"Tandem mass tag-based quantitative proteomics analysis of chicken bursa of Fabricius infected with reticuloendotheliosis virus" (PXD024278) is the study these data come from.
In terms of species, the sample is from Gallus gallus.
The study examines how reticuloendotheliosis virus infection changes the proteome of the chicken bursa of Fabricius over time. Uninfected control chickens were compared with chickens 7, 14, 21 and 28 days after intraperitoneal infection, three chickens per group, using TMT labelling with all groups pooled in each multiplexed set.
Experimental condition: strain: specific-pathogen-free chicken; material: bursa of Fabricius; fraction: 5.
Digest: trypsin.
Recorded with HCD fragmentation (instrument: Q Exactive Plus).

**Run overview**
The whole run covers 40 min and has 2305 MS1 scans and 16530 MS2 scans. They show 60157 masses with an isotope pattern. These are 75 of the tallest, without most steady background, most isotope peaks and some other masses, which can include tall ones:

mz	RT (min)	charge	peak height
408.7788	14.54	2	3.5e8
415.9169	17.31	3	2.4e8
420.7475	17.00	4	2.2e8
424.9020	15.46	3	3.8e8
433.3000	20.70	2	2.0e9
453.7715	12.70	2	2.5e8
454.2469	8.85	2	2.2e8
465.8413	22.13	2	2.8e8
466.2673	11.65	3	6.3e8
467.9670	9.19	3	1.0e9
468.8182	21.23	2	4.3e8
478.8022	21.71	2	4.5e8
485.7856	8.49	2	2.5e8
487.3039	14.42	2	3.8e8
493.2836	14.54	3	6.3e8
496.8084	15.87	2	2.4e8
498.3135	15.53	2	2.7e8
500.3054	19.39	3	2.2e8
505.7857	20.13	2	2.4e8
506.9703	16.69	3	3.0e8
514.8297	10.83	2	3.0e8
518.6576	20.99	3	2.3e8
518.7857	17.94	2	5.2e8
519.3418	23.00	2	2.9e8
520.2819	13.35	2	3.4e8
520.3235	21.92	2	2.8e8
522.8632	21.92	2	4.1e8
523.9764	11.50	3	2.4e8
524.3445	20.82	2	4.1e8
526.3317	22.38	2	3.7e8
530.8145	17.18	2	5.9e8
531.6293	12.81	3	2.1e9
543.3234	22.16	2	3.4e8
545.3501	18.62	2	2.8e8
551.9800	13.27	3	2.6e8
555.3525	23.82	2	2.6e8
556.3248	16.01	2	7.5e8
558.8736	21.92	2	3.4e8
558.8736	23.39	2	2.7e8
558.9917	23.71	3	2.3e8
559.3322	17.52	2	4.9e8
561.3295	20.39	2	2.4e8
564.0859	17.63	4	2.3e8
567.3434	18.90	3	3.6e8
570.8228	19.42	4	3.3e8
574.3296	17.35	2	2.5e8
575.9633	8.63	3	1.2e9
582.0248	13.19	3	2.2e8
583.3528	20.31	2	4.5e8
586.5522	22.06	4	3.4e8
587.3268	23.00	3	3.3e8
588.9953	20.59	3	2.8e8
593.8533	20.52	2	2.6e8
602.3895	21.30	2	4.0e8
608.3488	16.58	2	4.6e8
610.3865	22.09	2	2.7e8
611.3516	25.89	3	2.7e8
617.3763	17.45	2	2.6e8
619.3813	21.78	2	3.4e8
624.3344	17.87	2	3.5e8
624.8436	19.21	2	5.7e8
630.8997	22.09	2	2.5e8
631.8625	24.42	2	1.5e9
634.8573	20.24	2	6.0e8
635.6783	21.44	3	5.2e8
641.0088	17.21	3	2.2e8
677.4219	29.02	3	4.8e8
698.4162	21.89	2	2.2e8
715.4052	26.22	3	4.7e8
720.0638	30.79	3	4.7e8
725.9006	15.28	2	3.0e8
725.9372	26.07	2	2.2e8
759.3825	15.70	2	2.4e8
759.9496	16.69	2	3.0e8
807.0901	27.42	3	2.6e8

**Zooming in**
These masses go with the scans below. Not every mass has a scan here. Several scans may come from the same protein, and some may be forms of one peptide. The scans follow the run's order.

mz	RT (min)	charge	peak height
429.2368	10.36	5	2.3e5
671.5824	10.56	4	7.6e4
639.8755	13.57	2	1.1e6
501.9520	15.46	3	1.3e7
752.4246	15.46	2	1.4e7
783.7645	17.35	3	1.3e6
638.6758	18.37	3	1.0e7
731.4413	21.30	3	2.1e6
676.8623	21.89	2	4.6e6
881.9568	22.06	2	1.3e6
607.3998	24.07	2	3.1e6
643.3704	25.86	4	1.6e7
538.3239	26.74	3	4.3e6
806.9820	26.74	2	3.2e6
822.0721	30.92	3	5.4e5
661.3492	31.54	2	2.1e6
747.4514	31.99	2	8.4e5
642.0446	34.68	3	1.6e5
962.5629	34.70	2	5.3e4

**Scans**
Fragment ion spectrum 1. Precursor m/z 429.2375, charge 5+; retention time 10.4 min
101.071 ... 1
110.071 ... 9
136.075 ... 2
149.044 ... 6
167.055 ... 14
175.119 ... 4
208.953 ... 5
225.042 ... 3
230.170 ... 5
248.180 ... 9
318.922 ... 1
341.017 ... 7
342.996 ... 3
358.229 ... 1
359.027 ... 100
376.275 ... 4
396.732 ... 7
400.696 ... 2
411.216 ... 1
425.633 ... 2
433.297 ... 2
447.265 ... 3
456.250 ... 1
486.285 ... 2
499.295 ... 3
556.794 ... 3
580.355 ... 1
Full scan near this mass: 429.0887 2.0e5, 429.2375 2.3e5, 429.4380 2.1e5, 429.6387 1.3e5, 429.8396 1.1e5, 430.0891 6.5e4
Sequence: no confident match

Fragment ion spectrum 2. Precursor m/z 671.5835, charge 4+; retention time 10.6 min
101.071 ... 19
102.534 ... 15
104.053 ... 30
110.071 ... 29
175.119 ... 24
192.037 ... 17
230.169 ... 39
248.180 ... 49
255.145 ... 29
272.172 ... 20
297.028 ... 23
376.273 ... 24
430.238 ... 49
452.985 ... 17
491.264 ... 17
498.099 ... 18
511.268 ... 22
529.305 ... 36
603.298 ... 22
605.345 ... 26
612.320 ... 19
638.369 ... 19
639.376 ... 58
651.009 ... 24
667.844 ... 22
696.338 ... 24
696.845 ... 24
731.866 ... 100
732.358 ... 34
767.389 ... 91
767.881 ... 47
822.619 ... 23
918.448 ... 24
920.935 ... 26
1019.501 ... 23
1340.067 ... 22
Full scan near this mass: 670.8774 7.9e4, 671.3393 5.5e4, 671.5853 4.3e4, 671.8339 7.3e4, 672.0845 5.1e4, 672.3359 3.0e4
Sequence: (tmt)-SSSPPAQHANQGAAMTSSSQVSAPR
Estimated probability: 99%
Also possible: n/a
From: Rho GTPase-activating protein 17 (ARHGAP17, A0A8V0Z535)
Fragment matches: 101.071 (immonium Q), 104.053 (immonium M), 110.071 (immonium H), 175.119 (y1), 230.169 (cleaved tag), 255.145 (y2-NH3), 272.172 (y2), 430.238 (y4), 491.264 (b3), 511.268 (b8²⁺), 529.305 (y5), 667.844 (b11²⁺), 696.338 (b12²⁺), 696.845 (b12²⁺+i), 731.866 (b13²⁺), 767.389 (b14²⁺), 918.448 (y9), 1019.501 (y10)

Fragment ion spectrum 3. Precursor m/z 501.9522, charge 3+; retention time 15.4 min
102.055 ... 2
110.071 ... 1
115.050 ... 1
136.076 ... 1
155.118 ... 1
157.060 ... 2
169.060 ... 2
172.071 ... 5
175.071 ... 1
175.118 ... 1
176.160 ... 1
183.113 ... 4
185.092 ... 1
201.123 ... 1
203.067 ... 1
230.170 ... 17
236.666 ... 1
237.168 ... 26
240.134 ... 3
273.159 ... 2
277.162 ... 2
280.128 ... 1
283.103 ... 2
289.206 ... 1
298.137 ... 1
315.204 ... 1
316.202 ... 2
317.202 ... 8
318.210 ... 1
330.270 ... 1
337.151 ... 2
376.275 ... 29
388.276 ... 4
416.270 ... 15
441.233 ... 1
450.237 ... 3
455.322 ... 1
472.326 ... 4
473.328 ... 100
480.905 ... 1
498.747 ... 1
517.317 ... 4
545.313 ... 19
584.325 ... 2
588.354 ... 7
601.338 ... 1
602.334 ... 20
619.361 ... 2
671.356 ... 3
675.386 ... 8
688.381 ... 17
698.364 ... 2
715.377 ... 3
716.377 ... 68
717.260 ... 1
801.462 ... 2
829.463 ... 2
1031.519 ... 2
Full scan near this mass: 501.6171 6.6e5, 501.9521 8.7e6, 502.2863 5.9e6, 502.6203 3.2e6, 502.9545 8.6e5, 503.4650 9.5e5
Sequence: (tmt)-SVEGNISDPK(tmt)
Estimated probability: 99%
Also possible: n/a
From: glycogenin glucosyltransferase (GYG1, A0A8V0X182)
Fragment matches: 102.055 (immonium E), 172.071 (internal GN), 175.071 (internal SD-CO), 183.113 (internal IS-H2O), 201.123 (internal IS), 203.067 (internal SD), 230.170 (cleaved tag), 237.168 (y2²⁺), 289.206 (a1), 317.202 (b1), 376.275 (y1), 388.276 (a2), 416.270 (b2), 473.328 (y2), 517.317 (a3), 545.313 (b3), 584.325 (b4-H2O), 588.354 (y3), 602.334 (b4), 675.386 (y4), 688.381 (a5), 698.364 (b5-H2O), 716.377 (b5), 801.462 (a6), 829.463 (b6), 1031.519 (b8)

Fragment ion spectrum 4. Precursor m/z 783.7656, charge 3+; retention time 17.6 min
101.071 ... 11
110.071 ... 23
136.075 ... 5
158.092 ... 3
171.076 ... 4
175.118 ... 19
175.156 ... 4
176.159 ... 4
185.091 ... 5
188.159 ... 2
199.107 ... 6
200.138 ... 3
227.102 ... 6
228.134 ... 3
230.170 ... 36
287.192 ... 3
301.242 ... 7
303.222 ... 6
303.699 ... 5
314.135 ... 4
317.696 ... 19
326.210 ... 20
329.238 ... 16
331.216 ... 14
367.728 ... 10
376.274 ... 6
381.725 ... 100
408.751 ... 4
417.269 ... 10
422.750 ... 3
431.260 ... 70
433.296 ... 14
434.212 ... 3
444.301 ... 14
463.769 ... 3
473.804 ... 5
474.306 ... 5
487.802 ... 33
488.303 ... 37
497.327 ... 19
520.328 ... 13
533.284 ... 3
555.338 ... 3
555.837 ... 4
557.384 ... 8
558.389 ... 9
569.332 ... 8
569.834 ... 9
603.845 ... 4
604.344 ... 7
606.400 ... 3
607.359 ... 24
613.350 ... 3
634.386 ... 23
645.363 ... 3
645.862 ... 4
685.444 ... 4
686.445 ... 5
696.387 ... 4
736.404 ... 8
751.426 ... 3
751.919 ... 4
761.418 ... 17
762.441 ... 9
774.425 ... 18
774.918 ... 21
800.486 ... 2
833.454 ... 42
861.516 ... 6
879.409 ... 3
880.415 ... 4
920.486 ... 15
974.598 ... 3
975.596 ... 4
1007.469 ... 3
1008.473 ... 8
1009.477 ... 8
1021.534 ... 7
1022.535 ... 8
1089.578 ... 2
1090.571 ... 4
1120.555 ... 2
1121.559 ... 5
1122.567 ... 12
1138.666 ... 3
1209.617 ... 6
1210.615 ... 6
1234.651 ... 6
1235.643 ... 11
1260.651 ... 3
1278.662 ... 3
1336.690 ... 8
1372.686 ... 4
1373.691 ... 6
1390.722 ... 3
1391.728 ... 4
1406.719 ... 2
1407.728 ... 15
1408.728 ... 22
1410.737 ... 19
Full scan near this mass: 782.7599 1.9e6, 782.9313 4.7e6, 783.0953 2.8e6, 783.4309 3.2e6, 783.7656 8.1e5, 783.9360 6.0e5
Sequence: (tmt)-VPAHQVLYSTTSPESSGK(tmt) isolated at M+3
Estimated probability: 99%
Also possible: n/a
From: Myoferlin (MYOF, A0A8V0ZD63)
Fragment matches: 101.071 (immonium Q), 110.071 (immonium H), 136.075 (immonium Y), 185.091 (internal SP), 199.107 (internal PE-CO), 200.138 (internal QV-CO), 227.102 (internal PE), 228.134 (internal QV), 230.170 (cleaved tag), 301.242 (a1), 314.135 (internal SPE), 317.696 (b4²⁺), 329.238 (b1), 376.274 (y1), 381.725 (b5²⁺), 422.750 (b6-NH3²⁺), 431.260 (b6²⁺), 433.296 (y2), 434.212 (internal PAHQ), 487.802 (b7²⁺), 488.303 (b7²⁺+i), 497.327 (b3), 520.328 (y3), 533.284 (internal PAHQV), 569.332 (b8²⁺), 569.834 (b8²⁺+i), 603.845 (b9-H2O²⁺), 604.344 (b9-H2O²⁺+i), 607.359 (y4), 634.386 (b4), 736.404 (y5), 762.441 (b5), 833.454 (y6), 861.516 (b6), 920.486 (y7), 974.598 (b7), 975.596 (b7+i), 1021.534 (y8), 1022.535 (y8+i), 1209.617 (y10), 1210.615 (y10+i), 1372.686 (y11), 1373.691 (y11+i)

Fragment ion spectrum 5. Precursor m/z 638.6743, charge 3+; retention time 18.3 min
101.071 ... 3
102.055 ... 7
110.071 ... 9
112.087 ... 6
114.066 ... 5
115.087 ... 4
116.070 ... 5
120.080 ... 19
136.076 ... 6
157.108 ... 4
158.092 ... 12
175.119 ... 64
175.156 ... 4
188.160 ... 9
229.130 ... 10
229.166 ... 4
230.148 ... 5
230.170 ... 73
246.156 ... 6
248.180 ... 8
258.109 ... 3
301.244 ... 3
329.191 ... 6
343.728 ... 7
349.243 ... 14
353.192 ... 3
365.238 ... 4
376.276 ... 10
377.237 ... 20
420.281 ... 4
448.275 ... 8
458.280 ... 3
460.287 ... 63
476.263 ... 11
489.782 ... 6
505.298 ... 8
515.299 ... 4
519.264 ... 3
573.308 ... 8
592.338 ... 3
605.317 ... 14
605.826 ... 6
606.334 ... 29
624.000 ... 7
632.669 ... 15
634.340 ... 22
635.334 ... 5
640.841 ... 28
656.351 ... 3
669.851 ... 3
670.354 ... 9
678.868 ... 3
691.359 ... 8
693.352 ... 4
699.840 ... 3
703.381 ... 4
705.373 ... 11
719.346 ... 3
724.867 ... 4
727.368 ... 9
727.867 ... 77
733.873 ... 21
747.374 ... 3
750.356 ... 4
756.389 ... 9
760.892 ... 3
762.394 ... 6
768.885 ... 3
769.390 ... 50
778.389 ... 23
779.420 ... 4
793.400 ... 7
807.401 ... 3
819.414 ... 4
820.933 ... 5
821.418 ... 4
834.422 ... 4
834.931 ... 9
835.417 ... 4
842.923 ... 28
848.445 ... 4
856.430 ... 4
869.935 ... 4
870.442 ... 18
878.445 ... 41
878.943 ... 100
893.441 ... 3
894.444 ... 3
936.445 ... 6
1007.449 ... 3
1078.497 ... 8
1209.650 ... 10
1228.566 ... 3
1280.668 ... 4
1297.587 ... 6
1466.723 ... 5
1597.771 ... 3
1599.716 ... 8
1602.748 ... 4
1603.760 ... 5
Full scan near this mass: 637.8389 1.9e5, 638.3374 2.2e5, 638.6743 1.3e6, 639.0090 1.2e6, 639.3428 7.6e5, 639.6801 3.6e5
Sequence: (tmt)-VEDSFEYEK(tmt)PGR
Estimated probability: 95%
Also possible: n/a
From: BEN domain containing 3 (BEND3, A0A8V0YMW6)
Fragment matches: 102.055 (immonium E), 112.087 (immonium R-NH3), 120.080 (immonium F), 136.076 (immonium Y), 157.108 (y1-H2O), 158.092 (y1-NH3), 175.119 (y1), 230.170 (cleaved tag), 301.244 (a1), 329.191 (y3), 343.728 (y4²⁺), 458.280 (b2), 489.782 (y6²⁺), 573.308 (b3), 632.669 (precursor-H2O³⁺), 793.400 (b9²⁺), 807.401 (b5), 870.442 (b11²⁺), 936.445 (b6), 1228.566 (b8)

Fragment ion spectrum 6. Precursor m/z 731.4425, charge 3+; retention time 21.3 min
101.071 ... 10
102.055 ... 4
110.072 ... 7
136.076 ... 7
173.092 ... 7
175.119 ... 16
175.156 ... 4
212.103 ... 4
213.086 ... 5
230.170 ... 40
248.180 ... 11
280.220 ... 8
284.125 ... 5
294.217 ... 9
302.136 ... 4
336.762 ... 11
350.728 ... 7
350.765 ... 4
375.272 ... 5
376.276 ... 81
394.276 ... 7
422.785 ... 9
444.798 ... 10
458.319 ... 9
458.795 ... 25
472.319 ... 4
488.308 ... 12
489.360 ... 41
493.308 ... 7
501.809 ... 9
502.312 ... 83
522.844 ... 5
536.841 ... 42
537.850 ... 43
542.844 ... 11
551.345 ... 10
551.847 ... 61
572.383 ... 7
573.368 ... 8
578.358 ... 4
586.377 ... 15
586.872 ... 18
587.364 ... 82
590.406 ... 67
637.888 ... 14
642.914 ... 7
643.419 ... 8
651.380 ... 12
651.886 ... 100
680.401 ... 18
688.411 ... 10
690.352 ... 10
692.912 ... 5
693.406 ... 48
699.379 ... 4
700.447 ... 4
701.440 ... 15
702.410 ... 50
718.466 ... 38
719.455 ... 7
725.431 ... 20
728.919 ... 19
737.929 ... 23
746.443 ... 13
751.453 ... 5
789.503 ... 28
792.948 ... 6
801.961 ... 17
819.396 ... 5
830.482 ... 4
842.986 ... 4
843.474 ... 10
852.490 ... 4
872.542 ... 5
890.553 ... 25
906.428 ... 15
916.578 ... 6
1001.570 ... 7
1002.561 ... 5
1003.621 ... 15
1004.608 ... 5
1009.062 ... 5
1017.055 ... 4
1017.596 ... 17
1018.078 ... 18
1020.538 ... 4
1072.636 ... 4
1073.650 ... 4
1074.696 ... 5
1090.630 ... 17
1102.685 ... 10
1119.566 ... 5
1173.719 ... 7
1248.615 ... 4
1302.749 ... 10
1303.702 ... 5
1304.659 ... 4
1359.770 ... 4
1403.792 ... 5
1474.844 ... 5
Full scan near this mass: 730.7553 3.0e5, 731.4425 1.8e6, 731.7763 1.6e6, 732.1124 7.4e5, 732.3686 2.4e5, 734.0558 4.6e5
Sequence: (tmt)-K(tmt)ISESVAETAQTIK(tmt)
Estimated probability: 99%
Also possible: n/a
From: Synapse-associated protein 1 (SYAP1, A0A8V0XCH1)
Fragment matches: 101.071 (immonium Q), 102.055 (immonium E), 173.092 (internal TA), 230.170 (cleaved tag), 284.125 (internal AET-H2O), 294.217 (b1²⁺), 302.136 (internal AET), 350.728 (y4-H2O²⁺), 376.276 (y1), 394.276 (b3²⁺), 458.795 (b4²⁺), 489.360 (y2), 493.308 (b5-H2O²⁺), 502.312 (b5²⁺), 542.844 (b6-H2O²⁺), 551.847 (b6²⁺), 578.358 (b7-H2O²⁺), 587.364 (b7²⁺), 590.406 (y3), 651.886 (b8²⁺), 693.406 (b9-H2O²⁺), 701.440 (y4-NH3), 702.410 (b9²⁺), 718.466 (y4), 725.431 (precursor-H2O³⁺), 728.919 (b10-H2O²⁺), 737.929 (b10²⁺), 789.503 (y5), 792.948 (b11-H2O²⁺), 801.961 (b11²⁺), 843.474 (b12-H2O²⁺), 852.490 (b12²⁺), 872.542 (y6-H2O), 890.553 (y6), 916.578 (b4), 1002.561 (y7-NH3), 1003.621 (b5), 1074.696 (a6), 1090.630 (y8), 1102.685 (b6), 1173.719 (b7), 1474.844 (b10)

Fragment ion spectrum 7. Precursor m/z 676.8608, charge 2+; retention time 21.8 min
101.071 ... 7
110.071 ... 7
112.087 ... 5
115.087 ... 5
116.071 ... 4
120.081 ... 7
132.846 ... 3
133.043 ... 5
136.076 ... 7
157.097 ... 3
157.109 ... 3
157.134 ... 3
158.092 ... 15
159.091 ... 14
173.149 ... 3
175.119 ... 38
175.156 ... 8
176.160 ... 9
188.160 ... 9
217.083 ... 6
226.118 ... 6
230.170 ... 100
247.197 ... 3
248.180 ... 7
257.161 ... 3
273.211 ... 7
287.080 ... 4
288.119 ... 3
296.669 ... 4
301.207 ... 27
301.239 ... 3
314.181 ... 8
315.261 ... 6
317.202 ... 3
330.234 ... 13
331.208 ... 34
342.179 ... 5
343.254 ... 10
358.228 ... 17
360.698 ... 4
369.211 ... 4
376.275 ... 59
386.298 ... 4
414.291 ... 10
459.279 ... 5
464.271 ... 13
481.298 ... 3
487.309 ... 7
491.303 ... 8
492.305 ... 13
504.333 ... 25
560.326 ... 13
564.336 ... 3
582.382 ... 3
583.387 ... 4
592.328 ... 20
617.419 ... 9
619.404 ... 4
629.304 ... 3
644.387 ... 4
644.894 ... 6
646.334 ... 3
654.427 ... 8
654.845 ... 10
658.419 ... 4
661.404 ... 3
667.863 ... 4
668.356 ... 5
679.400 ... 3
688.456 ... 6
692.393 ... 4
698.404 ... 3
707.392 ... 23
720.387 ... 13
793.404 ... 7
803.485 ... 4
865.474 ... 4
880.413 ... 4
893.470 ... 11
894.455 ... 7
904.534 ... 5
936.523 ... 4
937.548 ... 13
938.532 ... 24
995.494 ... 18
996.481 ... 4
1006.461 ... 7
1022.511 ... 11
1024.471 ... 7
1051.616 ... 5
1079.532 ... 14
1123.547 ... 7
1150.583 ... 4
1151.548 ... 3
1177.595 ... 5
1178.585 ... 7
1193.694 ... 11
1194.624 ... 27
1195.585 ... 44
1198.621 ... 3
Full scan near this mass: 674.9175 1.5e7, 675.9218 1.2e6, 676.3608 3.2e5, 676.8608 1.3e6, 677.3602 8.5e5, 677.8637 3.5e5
Sequence: (tmt)-QTTFWEGVR
Estimated probability: 99%
Also possible: n/a
From: Thymocyte nuclear protein 1 (THYN1, Q90679)
Fragment matches: 101.071 (immonium Q), 112.087 (immonium R-NH3), 120.081 (immonium F), 157.109 (y1-H2O), 158.092 (y1-NH3), 159.091 (immonium W), 175.119 (y1), 230.170 (cleaved tag), 257.161 (y2-NH3), 314.181 (y3-NH3), 330.234 (a1), 331.208 (y3), 358.228 (b1), 459.279 (b2), 560.326 (b3), 629.304 (y5-NH3), 646.334 (y5), 667.863 (precursor-H2O²⁺), 668.356 (precursor-NH3²⁺), 679.400 (a4), 707.392 (b4), 793.404 (y6), 865.474 (a5), 893.470 (b5), 894.455 (y7), 995.494 (y8), 1022.511 (b6), 1079.532 (b7), 1178.585 (b8)

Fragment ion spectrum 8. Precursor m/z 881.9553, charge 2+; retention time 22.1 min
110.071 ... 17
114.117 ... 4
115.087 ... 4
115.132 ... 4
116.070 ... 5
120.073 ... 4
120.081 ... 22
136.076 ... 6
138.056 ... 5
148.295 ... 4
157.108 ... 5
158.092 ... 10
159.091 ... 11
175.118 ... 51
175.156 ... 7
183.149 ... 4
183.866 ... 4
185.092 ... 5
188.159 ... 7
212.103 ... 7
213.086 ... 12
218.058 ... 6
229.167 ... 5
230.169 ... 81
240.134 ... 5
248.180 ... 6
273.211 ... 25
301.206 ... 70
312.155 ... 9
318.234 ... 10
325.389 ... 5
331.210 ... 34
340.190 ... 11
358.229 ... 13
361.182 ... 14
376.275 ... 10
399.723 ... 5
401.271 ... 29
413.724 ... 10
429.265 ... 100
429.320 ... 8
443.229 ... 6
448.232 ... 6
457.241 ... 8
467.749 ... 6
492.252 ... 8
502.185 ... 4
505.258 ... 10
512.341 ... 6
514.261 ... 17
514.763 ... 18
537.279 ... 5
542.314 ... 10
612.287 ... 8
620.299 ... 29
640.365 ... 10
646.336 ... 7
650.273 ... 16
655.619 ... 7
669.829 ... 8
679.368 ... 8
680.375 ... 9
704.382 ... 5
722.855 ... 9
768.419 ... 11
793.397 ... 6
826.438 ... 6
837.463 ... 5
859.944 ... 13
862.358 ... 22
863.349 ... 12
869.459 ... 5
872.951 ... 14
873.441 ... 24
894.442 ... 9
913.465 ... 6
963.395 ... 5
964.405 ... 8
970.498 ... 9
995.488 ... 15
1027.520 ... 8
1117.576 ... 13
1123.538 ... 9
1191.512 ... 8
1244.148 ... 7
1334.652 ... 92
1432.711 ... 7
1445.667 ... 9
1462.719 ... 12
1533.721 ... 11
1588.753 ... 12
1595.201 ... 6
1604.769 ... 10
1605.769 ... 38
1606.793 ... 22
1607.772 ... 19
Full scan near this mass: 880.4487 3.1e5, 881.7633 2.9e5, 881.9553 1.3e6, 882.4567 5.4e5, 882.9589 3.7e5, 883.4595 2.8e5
Compared with scan 7, the neutral mass is about 410.19 Da heavier. Recurring here: scan 7's y1, y3, y5, y6, y7 and y8. Moved by the same mass: scan 7's b1 to 768.419 (b5 here), b2 to 869.459 (b6 here), b3 to 970.498 (b7 here), b4 to 1117.576 (b8 here), b6 to 1432.711 (b10 here).
Sequence: (tmt)-AQPNQTTFWEGVR
Estimated probability: 99%
Also possible: n/a
From: Thymocyte nuclear protein 1 (THYN1, Q90679)
Fragment matches: 120.081 (immonium F), 157.108 (y1-H2O), 158.092 (y1-NH3), 159.091 (immonium W), 175.118 (y1), 212.103 (internal PN), 230.169 (cleaved tag), 273.211 (a1), 301.206 (b1), 331.210 (y3), 401.271 (a2), 429.265 (b2), 443.229 (y4-NH3), 640.365 (b4), 646.336 (y5), 722.855 (y12-H2O²⁺), 768.419 (b5), 793.397 (y6), 869.459 (b6), 872.951 (precursor-H2O²⁺), 873.441 (precursor-NH3²⁺), 894.442 (y7), 970.498 (b7), 995.488 (y8), 1117.576 (b8), 1123.538 (y9), 1334.652 (y11), 1432.711 (b10), 1445.667 (y12-NH3), 1462.719 (y12)

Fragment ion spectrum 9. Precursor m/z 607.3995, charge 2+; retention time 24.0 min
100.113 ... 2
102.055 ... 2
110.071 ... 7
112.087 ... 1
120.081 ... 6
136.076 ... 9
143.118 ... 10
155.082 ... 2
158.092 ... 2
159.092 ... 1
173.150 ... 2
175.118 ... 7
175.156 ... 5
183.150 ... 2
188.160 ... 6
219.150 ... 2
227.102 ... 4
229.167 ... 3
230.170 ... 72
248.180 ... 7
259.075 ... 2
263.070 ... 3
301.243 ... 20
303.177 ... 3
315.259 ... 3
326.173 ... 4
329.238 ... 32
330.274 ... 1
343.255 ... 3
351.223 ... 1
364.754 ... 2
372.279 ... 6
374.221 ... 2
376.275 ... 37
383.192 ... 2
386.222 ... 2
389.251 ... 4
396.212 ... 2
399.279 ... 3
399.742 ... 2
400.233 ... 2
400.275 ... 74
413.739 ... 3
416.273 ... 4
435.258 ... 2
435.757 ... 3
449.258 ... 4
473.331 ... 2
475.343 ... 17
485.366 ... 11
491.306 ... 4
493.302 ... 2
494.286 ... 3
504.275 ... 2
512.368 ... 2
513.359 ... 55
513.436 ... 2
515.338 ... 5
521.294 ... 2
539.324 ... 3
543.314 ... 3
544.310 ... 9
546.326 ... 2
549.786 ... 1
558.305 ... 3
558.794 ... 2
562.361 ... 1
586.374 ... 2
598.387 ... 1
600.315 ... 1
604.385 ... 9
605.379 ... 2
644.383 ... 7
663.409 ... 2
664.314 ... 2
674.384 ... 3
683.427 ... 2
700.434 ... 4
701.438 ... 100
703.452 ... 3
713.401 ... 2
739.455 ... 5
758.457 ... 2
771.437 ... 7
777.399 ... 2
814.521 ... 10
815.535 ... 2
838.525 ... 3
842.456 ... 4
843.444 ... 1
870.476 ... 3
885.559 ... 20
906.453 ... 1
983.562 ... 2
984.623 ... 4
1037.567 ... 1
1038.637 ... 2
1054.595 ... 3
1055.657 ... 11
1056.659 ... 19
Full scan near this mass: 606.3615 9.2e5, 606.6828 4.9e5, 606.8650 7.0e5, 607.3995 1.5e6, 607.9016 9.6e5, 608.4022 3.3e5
Sequence: (tmt)-VAIPEVK(tmt)
Estimated probability: 99%
Also possible: n/a
From: non-specific serine/threonine protein kinase (WNK1, A0A8V0YF83)
Fragment matches: 102.055 (immonium E), 227.102 (internal PE), 230.170 (cleaved tag), 301.243 (a1), 326.173 (internal PEV), 329.238 (b1), 351.223 (y4²⁺), 372.279 (a2), 376.275 (y1), 400.275 (b2), 475.343 (y2), 485.366 (a3), 513.359 (b3), 586.374 (y3-H2O), 598.387 (precursor-H2O²⁺), 604.385 (y3), 683.427 (y4-H2O), 701.438 (y4), 739.455 (b5), 814.521 (y5), 838.525 (b6), 885.559 (y6)
Likely interfering peptide: (tmt)-VSVEM(ox)DAAPGIDLTR [z=3] - 175.118 (y1), 389.251 (y3), 504.275 (y4), 515.338 (b3), 644.383 (b4), 674.384 (y6), 771.437 (y7)

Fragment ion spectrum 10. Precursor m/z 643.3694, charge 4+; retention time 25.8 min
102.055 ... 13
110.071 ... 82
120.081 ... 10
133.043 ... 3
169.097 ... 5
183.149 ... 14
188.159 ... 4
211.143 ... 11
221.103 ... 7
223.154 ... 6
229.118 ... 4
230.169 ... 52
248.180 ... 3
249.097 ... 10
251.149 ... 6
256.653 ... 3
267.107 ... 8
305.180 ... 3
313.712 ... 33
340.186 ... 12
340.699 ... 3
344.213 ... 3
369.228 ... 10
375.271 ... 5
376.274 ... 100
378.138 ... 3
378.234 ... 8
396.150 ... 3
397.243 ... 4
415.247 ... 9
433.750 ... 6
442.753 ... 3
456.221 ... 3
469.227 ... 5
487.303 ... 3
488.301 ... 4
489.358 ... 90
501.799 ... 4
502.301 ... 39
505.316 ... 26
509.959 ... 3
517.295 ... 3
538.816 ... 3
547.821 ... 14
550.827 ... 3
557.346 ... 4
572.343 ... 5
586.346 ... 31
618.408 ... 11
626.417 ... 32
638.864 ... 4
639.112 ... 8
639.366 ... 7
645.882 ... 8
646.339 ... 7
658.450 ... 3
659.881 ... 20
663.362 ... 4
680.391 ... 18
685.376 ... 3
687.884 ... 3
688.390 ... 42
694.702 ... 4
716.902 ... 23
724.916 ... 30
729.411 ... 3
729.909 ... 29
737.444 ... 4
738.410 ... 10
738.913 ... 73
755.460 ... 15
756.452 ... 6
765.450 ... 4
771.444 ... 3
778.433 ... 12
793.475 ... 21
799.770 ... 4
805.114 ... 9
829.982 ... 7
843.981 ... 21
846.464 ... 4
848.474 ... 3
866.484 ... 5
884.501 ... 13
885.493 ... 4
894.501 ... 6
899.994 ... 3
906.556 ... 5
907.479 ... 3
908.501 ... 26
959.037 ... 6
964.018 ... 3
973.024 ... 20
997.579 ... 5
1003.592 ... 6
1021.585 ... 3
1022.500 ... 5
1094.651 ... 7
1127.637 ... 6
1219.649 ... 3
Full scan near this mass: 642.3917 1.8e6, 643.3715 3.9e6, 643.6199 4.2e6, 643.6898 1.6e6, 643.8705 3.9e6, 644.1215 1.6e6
Sequence: (tmt)-WTEK(tmt)PAFGTPLEEHLK(tmt)
Estimated probability: 99%
Also possible: n/a
From: Rho GTPase-activating protein 17 (ARHGAP17, A0A8V0Z535)
Fragment matches: 102.055 (immonium E), 110.071 (immonium H), 120.081 (immonium F), 169.097 (internal PA), 183.149 (internal PL-CO), 211.143 (internal PL), 223.154 (internal HL-CO), 230.169 (cleaved tag), 249.097 (internal EH-H2O), 251.149 (internal HL), 267.107 (internal EH), 313.712 (y3²⁺), 340.186 (internal PLE), 369.228 (y4-H2O²⁺), 376.274 (y1), 378.138 (internal EEH-H2O), 378.234 (y4²⁺), 396.150 (internal EEH), 433.750 (y5-H2O²⁺), 442.753 (y5²⁺), 469.227 (internal PLEE), 487.303 (internal EK(tmt)), 489.358 (y2), 502.301 (b4²⁺), 517.295 (b2), 538.816 (y7-H2O²⁺), 547.821 (y7²⁺), 550.827 (b5²⁺), 586.346 (b6²⁺), 626.417 (y3), 638.864 (precursor-H2O⁴⁺), 639.112 (precursor-NH3⁴⁺), 639.366 (precursor-NH3⁴⁺+i), 646.339 (b3), 659.881 (b7²⁺), 688.390 (b8²⁺), 694.702 (b14³⁺), 729.909 (b9-H2O²⁺), 737.444 (y4-H2O), 738.913 (b9²⁺), 755.460 (y4), 778.433 (b10-H2O²⁺), 843.981 (b11²⁺), 866.484 (y5-H2O), 884.501 (y5), 899.994 (b12-NH3²⁺), 908.501 (b12²⁺), 964.018 (b13-H2O²⁺), 973.024 (b13²⁺), 997.579 (y6), 1003.592 (b4)

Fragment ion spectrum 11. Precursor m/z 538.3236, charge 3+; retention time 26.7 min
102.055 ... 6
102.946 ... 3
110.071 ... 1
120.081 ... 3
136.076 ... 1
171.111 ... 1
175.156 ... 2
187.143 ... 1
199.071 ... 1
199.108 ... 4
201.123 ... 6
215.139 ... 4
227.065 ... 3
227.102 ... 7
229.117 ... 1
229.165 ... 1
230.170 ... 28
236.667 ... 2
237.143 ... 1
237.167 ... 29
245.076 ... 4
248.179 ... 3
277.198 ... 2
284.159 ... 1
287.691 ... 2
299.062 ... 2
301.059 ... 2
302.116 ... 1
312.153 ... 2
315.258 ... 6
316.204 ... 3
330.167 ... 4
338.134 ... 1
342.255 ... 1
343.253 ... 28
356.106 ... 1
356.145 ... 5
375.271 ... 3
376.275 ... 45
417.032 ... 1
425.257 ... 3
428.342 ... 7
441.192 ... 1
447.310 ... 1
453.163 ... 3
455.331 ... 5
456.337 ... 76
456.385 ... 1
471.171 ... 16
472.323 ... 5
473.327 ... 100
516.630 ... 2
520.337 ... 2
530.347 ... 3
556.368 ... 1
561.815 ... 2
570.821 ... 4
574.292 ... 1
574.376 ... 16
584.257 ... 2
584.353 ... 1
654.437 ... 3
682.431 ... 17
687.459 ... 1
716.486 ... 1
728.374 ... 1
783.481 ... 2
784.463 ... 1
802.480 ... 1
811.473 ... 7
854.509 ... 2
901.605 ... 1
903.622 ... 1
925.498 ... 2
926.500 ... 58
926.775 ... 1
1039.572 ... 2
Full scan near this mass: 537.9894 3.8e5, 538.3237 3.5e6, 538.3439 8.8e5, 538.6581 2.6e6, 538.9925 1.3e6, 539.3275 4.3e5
Sequence: (tmt)-LIPEEDITPK(tmt)
Estimated probability: 99%
Also possible: n/a
From: Myoferlin (MYOF, A0A8V0ZD63)
Fragment matches: 102.055 (immonium E), 171.111 (internal TP-CO), 187.143 (internal IT-CO), 199.108 (internal TP), 201.123 (internal DI-CO), 215.139 (internal IT), 227.065 (internal ED-H2O), 227.102 (internal PE), 229.117 (internal DI), 230.170 (cleaved tag), 237.167 (y2²⁺), 245.076 (internal ED), 287.691 (y3²⁺), 312.153 (internal DIT-H2O), 315.258 (a1), 330.167 (internal DIT), 338.134 (internal PEE-H2O), 343.253 (b1), 356.145 (internal PEE), 376.275 (y1), 428.342 (a2), 456.337 (b2), 471.171 (internal PEED), 473.327 (y2), 556.368 (y3-H2O), 574.376 (y3), 584.257 (internal PEEDI), 654.437 (a4), 682.431 (b4), 687.459 (y4), 783.481 (a5), 802.480 (y5), 811.473 (b5), 926.500 (b6)

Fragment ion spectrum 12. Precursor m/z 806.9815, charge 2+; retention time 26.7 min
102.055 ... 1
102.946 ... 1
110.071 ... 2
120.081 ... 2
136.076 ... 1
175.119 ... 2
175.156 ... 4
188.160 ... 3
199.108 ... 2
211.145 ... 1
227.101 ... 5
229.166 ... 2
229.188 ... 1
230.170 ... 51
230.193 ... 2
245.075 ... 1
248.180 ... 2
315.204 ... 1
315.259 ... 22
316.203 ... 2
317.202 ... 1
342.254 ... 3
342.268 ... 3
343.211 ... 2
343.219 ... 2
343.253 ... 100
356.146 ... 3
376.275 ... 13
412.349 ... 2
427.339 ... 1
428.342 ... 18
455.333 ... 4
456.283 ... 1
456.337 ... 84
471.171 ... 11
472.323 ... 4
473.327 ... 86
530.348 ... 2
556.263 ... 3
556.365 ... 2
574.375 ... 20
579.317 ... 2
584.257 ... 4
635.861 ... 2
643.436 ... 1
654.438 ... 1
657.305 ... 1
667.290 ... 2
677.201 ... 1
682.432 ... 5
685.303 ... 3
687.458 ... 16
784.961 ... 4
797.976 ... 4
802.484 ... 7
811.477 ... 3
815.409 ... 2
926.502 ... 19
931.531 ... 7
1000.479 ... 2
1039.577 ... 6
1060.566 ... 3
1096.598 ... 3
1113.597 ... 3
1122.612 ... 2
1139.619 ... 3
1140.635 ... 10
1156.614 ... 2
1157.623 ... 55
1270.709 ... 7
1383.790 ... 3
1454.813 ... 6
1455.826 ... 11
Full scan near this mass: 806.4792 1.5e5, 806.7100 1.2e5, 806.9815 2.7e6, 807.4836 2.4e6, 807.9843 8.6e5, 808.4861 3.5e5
The same neutral mass as scan 11, in a different charge state and at about the same time. The peaks in common include scan 11's b4, b5, b6, y1, y2, y3, y4 and y5.
Sequence: (tmt)-LIPEEDITPK(tmt)
Estimated probability: 99%
Also possible: n/a
From: Myoferlin (MYOF, A0A8V0ZD63)
Fragment matches: 102.055 (immonium E), 199.108 (internal TP), 211.145 (internal IP), 227.101 (internal PE), 230.170 (cleaved tag), 245.075 (internal ED), 315.259 (a1), 343.253 (b1), 356.146 (internal PEE), 376.275 (y1), 428.342 (a2), 456.337 (b2), 471.171 (internal PEED), 473.327 (y2), 556.365 (y3-H2O), 574.375 (y3), 579.317 (y8²⁺), 584.257 (internal PEEDI), 635.861 (y9²⁺), 654.438 (a4), 682.432 (b4), 685.303 (internal PEEDIT), 687.458 (y4), 797.976 (precursor-H2O²⁺), 802.484 (y5), 811.477 (b5), 926.502 (b6), 931.531 (y6), 1039.577 (b7), 1060.566 (y7), 1122.612 (b8-H2O), 1139.619 (y8-H2O), 1140.635 (b8), 1157.623 (y8), 1270.709 (y9)

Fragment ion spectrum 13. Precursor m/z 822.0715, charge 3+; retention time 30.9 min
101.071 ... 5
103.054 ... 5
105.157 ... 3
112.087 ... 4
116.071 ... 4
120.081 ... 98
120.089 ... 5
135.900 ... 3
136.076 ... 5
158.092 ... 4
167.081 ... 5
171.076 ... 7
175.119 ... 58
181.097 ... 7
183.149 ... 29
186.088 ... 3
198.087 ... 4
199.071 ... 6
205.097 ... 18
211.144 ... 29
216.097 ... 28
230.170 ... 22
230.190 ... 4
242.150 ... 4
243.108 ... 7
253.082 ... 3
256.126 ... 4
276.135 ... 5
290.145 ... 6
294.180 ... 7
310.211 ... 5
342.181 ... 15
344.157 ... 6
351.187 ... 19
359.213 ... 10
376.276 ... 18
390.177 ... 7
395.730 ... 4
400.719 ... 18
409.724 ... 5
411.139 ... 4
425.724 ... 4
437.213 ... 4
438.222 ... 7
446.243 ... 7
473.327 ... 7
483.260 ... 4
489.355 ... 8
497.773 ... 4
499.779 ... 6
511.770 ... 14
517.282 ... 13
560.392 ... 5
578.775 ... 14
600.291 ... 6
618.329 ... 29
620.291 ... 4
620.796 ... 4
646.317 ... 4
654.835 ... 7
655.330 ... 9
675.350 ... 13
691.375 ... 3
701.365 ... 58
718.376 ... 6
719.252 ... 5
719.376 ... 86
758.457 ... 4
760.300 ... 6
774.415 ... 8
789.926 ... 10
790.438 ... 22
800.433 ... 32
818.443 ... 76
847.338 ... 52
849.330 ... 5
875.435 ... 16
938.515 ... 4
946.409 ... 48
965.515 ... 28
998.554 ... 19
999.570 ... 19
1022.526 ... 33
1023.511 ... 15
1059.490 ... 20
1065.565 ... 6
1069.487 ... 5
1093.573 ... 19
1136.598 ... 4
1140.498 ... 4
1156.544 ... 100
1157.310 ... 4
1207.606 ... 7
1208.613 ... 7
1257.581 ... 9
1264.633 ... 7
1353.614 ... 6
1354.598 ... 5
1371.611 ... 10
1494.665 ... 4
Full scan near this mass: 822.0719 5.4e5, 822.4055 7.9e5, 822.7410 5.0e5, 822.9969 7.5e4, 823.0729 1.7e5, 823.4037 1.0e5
Sequence: (tmt)-ESATTVFGANTPLVSC(cam)YFDR
Estimated probability: 99%
Also possible: n/a
From: Myoferlin (MYOF, A0A8V0ZD63)
Fragment matches: 112.087 (immonium R-NH3), 120.081 (immonium F), 136.076 (immonium Y), 158.092 (y1-NH3), 175.119 (y1), 183.149 (internal PL-CO), 186.088 (internal AN), 198.087 (internal NT-H2O), 205.097 (internal FG), 211.144 (internal PL), 216.097 (internal NT), 230.170 (cleaved tag), 243.108 (internal GAN), 276.135 (internal FGA), 290.145 (y2), 310.211 (internal PLV), 344.157 (internal GANT), 359.213 (b1), 390.177 (internal FGAN), 437.213 (y3), 446.243 (b2), 517.282 (b3), 578.775 (y9²⁺), 618.329 (b4), 620.291 (y10-H2O²⁺), 620.796 (y10-H2O²⁺+i), 701.365 (b5-H2O), 719.376 (b5), 760.300 (y5), 800.433 (b6-H2O), 818.443 (b6), 847.338 (y6), 946.409 (y7), 965.515 (b7), 1022.526 (b8), 1059.490 (y8), 1093.573 (b9), 1156.544 (y9), 1207.606 (b10), 1208.613 (b10+i), 1257.581 (y10), 1353.614 (y11-H2O), 1354.598 (y11-NH3)

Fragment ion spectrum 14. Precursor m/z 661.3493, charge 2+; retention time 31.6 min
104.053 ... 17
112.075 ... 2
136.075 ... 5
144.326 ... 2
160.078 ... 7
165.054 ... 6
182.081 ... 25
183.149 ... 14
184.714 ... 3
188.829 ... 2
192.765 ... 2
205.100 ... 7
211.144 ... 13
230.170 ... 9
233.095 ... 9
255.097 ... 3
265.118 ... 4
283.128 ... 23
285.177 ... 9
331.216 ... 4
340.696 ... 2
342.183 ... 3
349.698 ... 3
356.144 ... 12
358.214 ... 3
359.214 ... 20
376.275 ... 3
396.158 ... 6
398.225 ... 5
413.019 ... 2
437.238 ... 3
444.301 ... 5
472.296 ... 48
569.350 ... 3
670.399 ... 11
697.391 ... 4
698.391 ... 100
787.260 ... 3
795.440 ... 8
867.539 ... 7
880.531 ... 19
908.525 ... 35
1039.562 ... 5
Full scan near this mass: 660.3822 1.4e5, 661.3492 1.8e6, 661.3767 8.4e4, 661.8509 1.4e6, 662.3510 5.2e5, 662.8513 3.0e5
Sequence: (tmt)-ELPEPLMTY
Estimated probability: 99%
Also possible: n/a
From: Rho GTPase-activating protein 17 (ARHGAP17, A0A8V0Z535)
Fragment matches: 104.053 (immonium M), 136.075 (immonium Y), 182.081 (y1), 183.149 (internal LP-CO), 205.100 (internal MT-CO), 211.144 (internal LP), 230.170 (cleaved tag), 233.095 (internal MT), 265.118 (y2-H2O), 283.128 (y2), 331.216 (a1), 342.183 (internal PLM), 359.214 (b1), 396.158 (y3-H2O), 437.238 (internal LPEP), 444.301 (a2), 472.296 (b2), 569.350 (b3), 670.399 (a4), 698.391 (b4), 795.440 (b5), 880.531 (a6), 908.525 (b6), 1039.562 (b7)

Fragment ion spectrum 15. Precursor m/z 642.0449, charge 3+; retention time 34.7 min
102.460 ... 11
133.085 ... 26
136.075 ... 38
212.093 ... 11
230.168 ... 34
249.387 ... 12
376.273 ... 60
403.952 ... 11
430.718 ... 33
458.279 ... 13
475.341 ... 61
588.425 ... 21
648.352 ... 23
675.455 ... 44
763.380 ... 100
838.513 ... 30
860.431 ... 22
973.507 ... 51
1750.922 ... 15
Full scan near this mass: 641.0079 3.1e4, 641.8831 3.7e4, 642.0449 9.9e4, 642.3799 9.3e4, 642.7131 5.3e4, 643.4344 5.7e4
Sequence: (tmt)-AFAEDPIIYSLVK(tmt)
Estimated probability: 99%
Also possible: n/a
From: FAT atypical cadherin 2 (FAT2, A0A8V0YP25)
Fragment matches: 136.075 (immonium Y), 230.168 (cleaved tag), 376.273 (y1), 475.341 (y2), 588.425 (y3), 648.352 (b4), 675.455 (y4), 763.380 (b5), 838.513 (y5), 860.431 (b6), 973.507 (b7)

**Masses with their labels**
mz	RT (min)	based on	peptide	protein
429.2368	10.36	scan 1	no label	-
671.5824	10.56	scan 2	(tmt)-SSSPPAQHANQGAAMTSSSQVSAPR	ARHGAP17
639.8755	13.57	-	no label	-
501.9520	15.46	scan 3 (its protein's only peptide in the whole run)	(tmt)-SVEGNISDPK(tmt)	GYG1 (rests on one peptide)
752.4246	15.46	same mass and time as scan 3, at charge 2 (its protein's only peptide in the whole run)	(tmt)-SVEGNISDPK(tmt)	GYG1 (rests on one peptide)
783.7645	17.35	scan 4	(tmt)-VPAHQVLYSTTSPESSGK(tmt) isolated at M+3	MYOF
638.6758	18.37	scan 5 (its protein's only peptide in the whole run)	(tmt)-VEDSFEYEK(tmt)PGR	BEND3 (rests on one peptide)
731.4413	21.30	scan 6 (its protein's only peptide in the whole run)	(tmt)-K(tmt)ISESVAETAQTIK(tmt)	SYAP1 (rests on one peptide)
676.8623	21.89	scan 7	(tmt)-QTTFWEGVR	THYN1
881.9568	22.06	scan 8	(tmt)-AQPNQTTFWEGVR	THYN1
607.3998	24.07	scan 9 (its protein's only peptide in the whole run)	(tmt)-VAIPEVK(tmt)	WNK1 (rests on one peptide)
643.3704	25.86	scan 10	(tmt)-WTEK(tmt)PAFGTPLEEHLK(tmt)	ARHGAP17
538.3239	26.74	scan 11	(tmt)-LIPEEDITPK(tmt)	MYOF
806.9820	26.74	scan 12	(tmt)-LIPEEDITPK(tmt)	MYOF
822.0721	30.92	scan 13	(tmt)-ESATTVFGANTPLVSC(cam)YFDR	MYOF
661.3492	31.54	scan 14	(tmt)-ELPEPLMTY	ARHGAP17
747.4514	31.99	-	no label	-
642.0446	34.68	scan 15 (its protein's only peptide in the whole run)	(tmt)-AFAEDPIIYSLVK(tmt)	FAT2 (rests on one peptide)
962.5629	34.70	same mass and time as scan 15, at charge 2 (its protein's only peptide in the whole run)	(tmt)-AFAEDPIIYSLVK(tmt)	FAT2 (rests on one peptide)

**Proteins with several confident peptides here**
- Scans 2, 10 and 14: 3 peptides of Rho GTPase-activating protein 17 (ARHGAP17, A0A8V0Z535). These scans cover residues 245-260, 331-339 and 675-699 of its 881 residues.
- Scans 4, 11, 12 and 13: 3 peptides of Myoferlin (MYOF, A0A8V0ZD63). These scans cover residues 809-826, 1134-1153 and 1256-1265 of its 2079 residues.
- Scans 7 and 8: 2 peptides of Thymocyte nuclear protein 1 (THYN1, Q90679). These scans cover residues 99-111 of its 242 residues.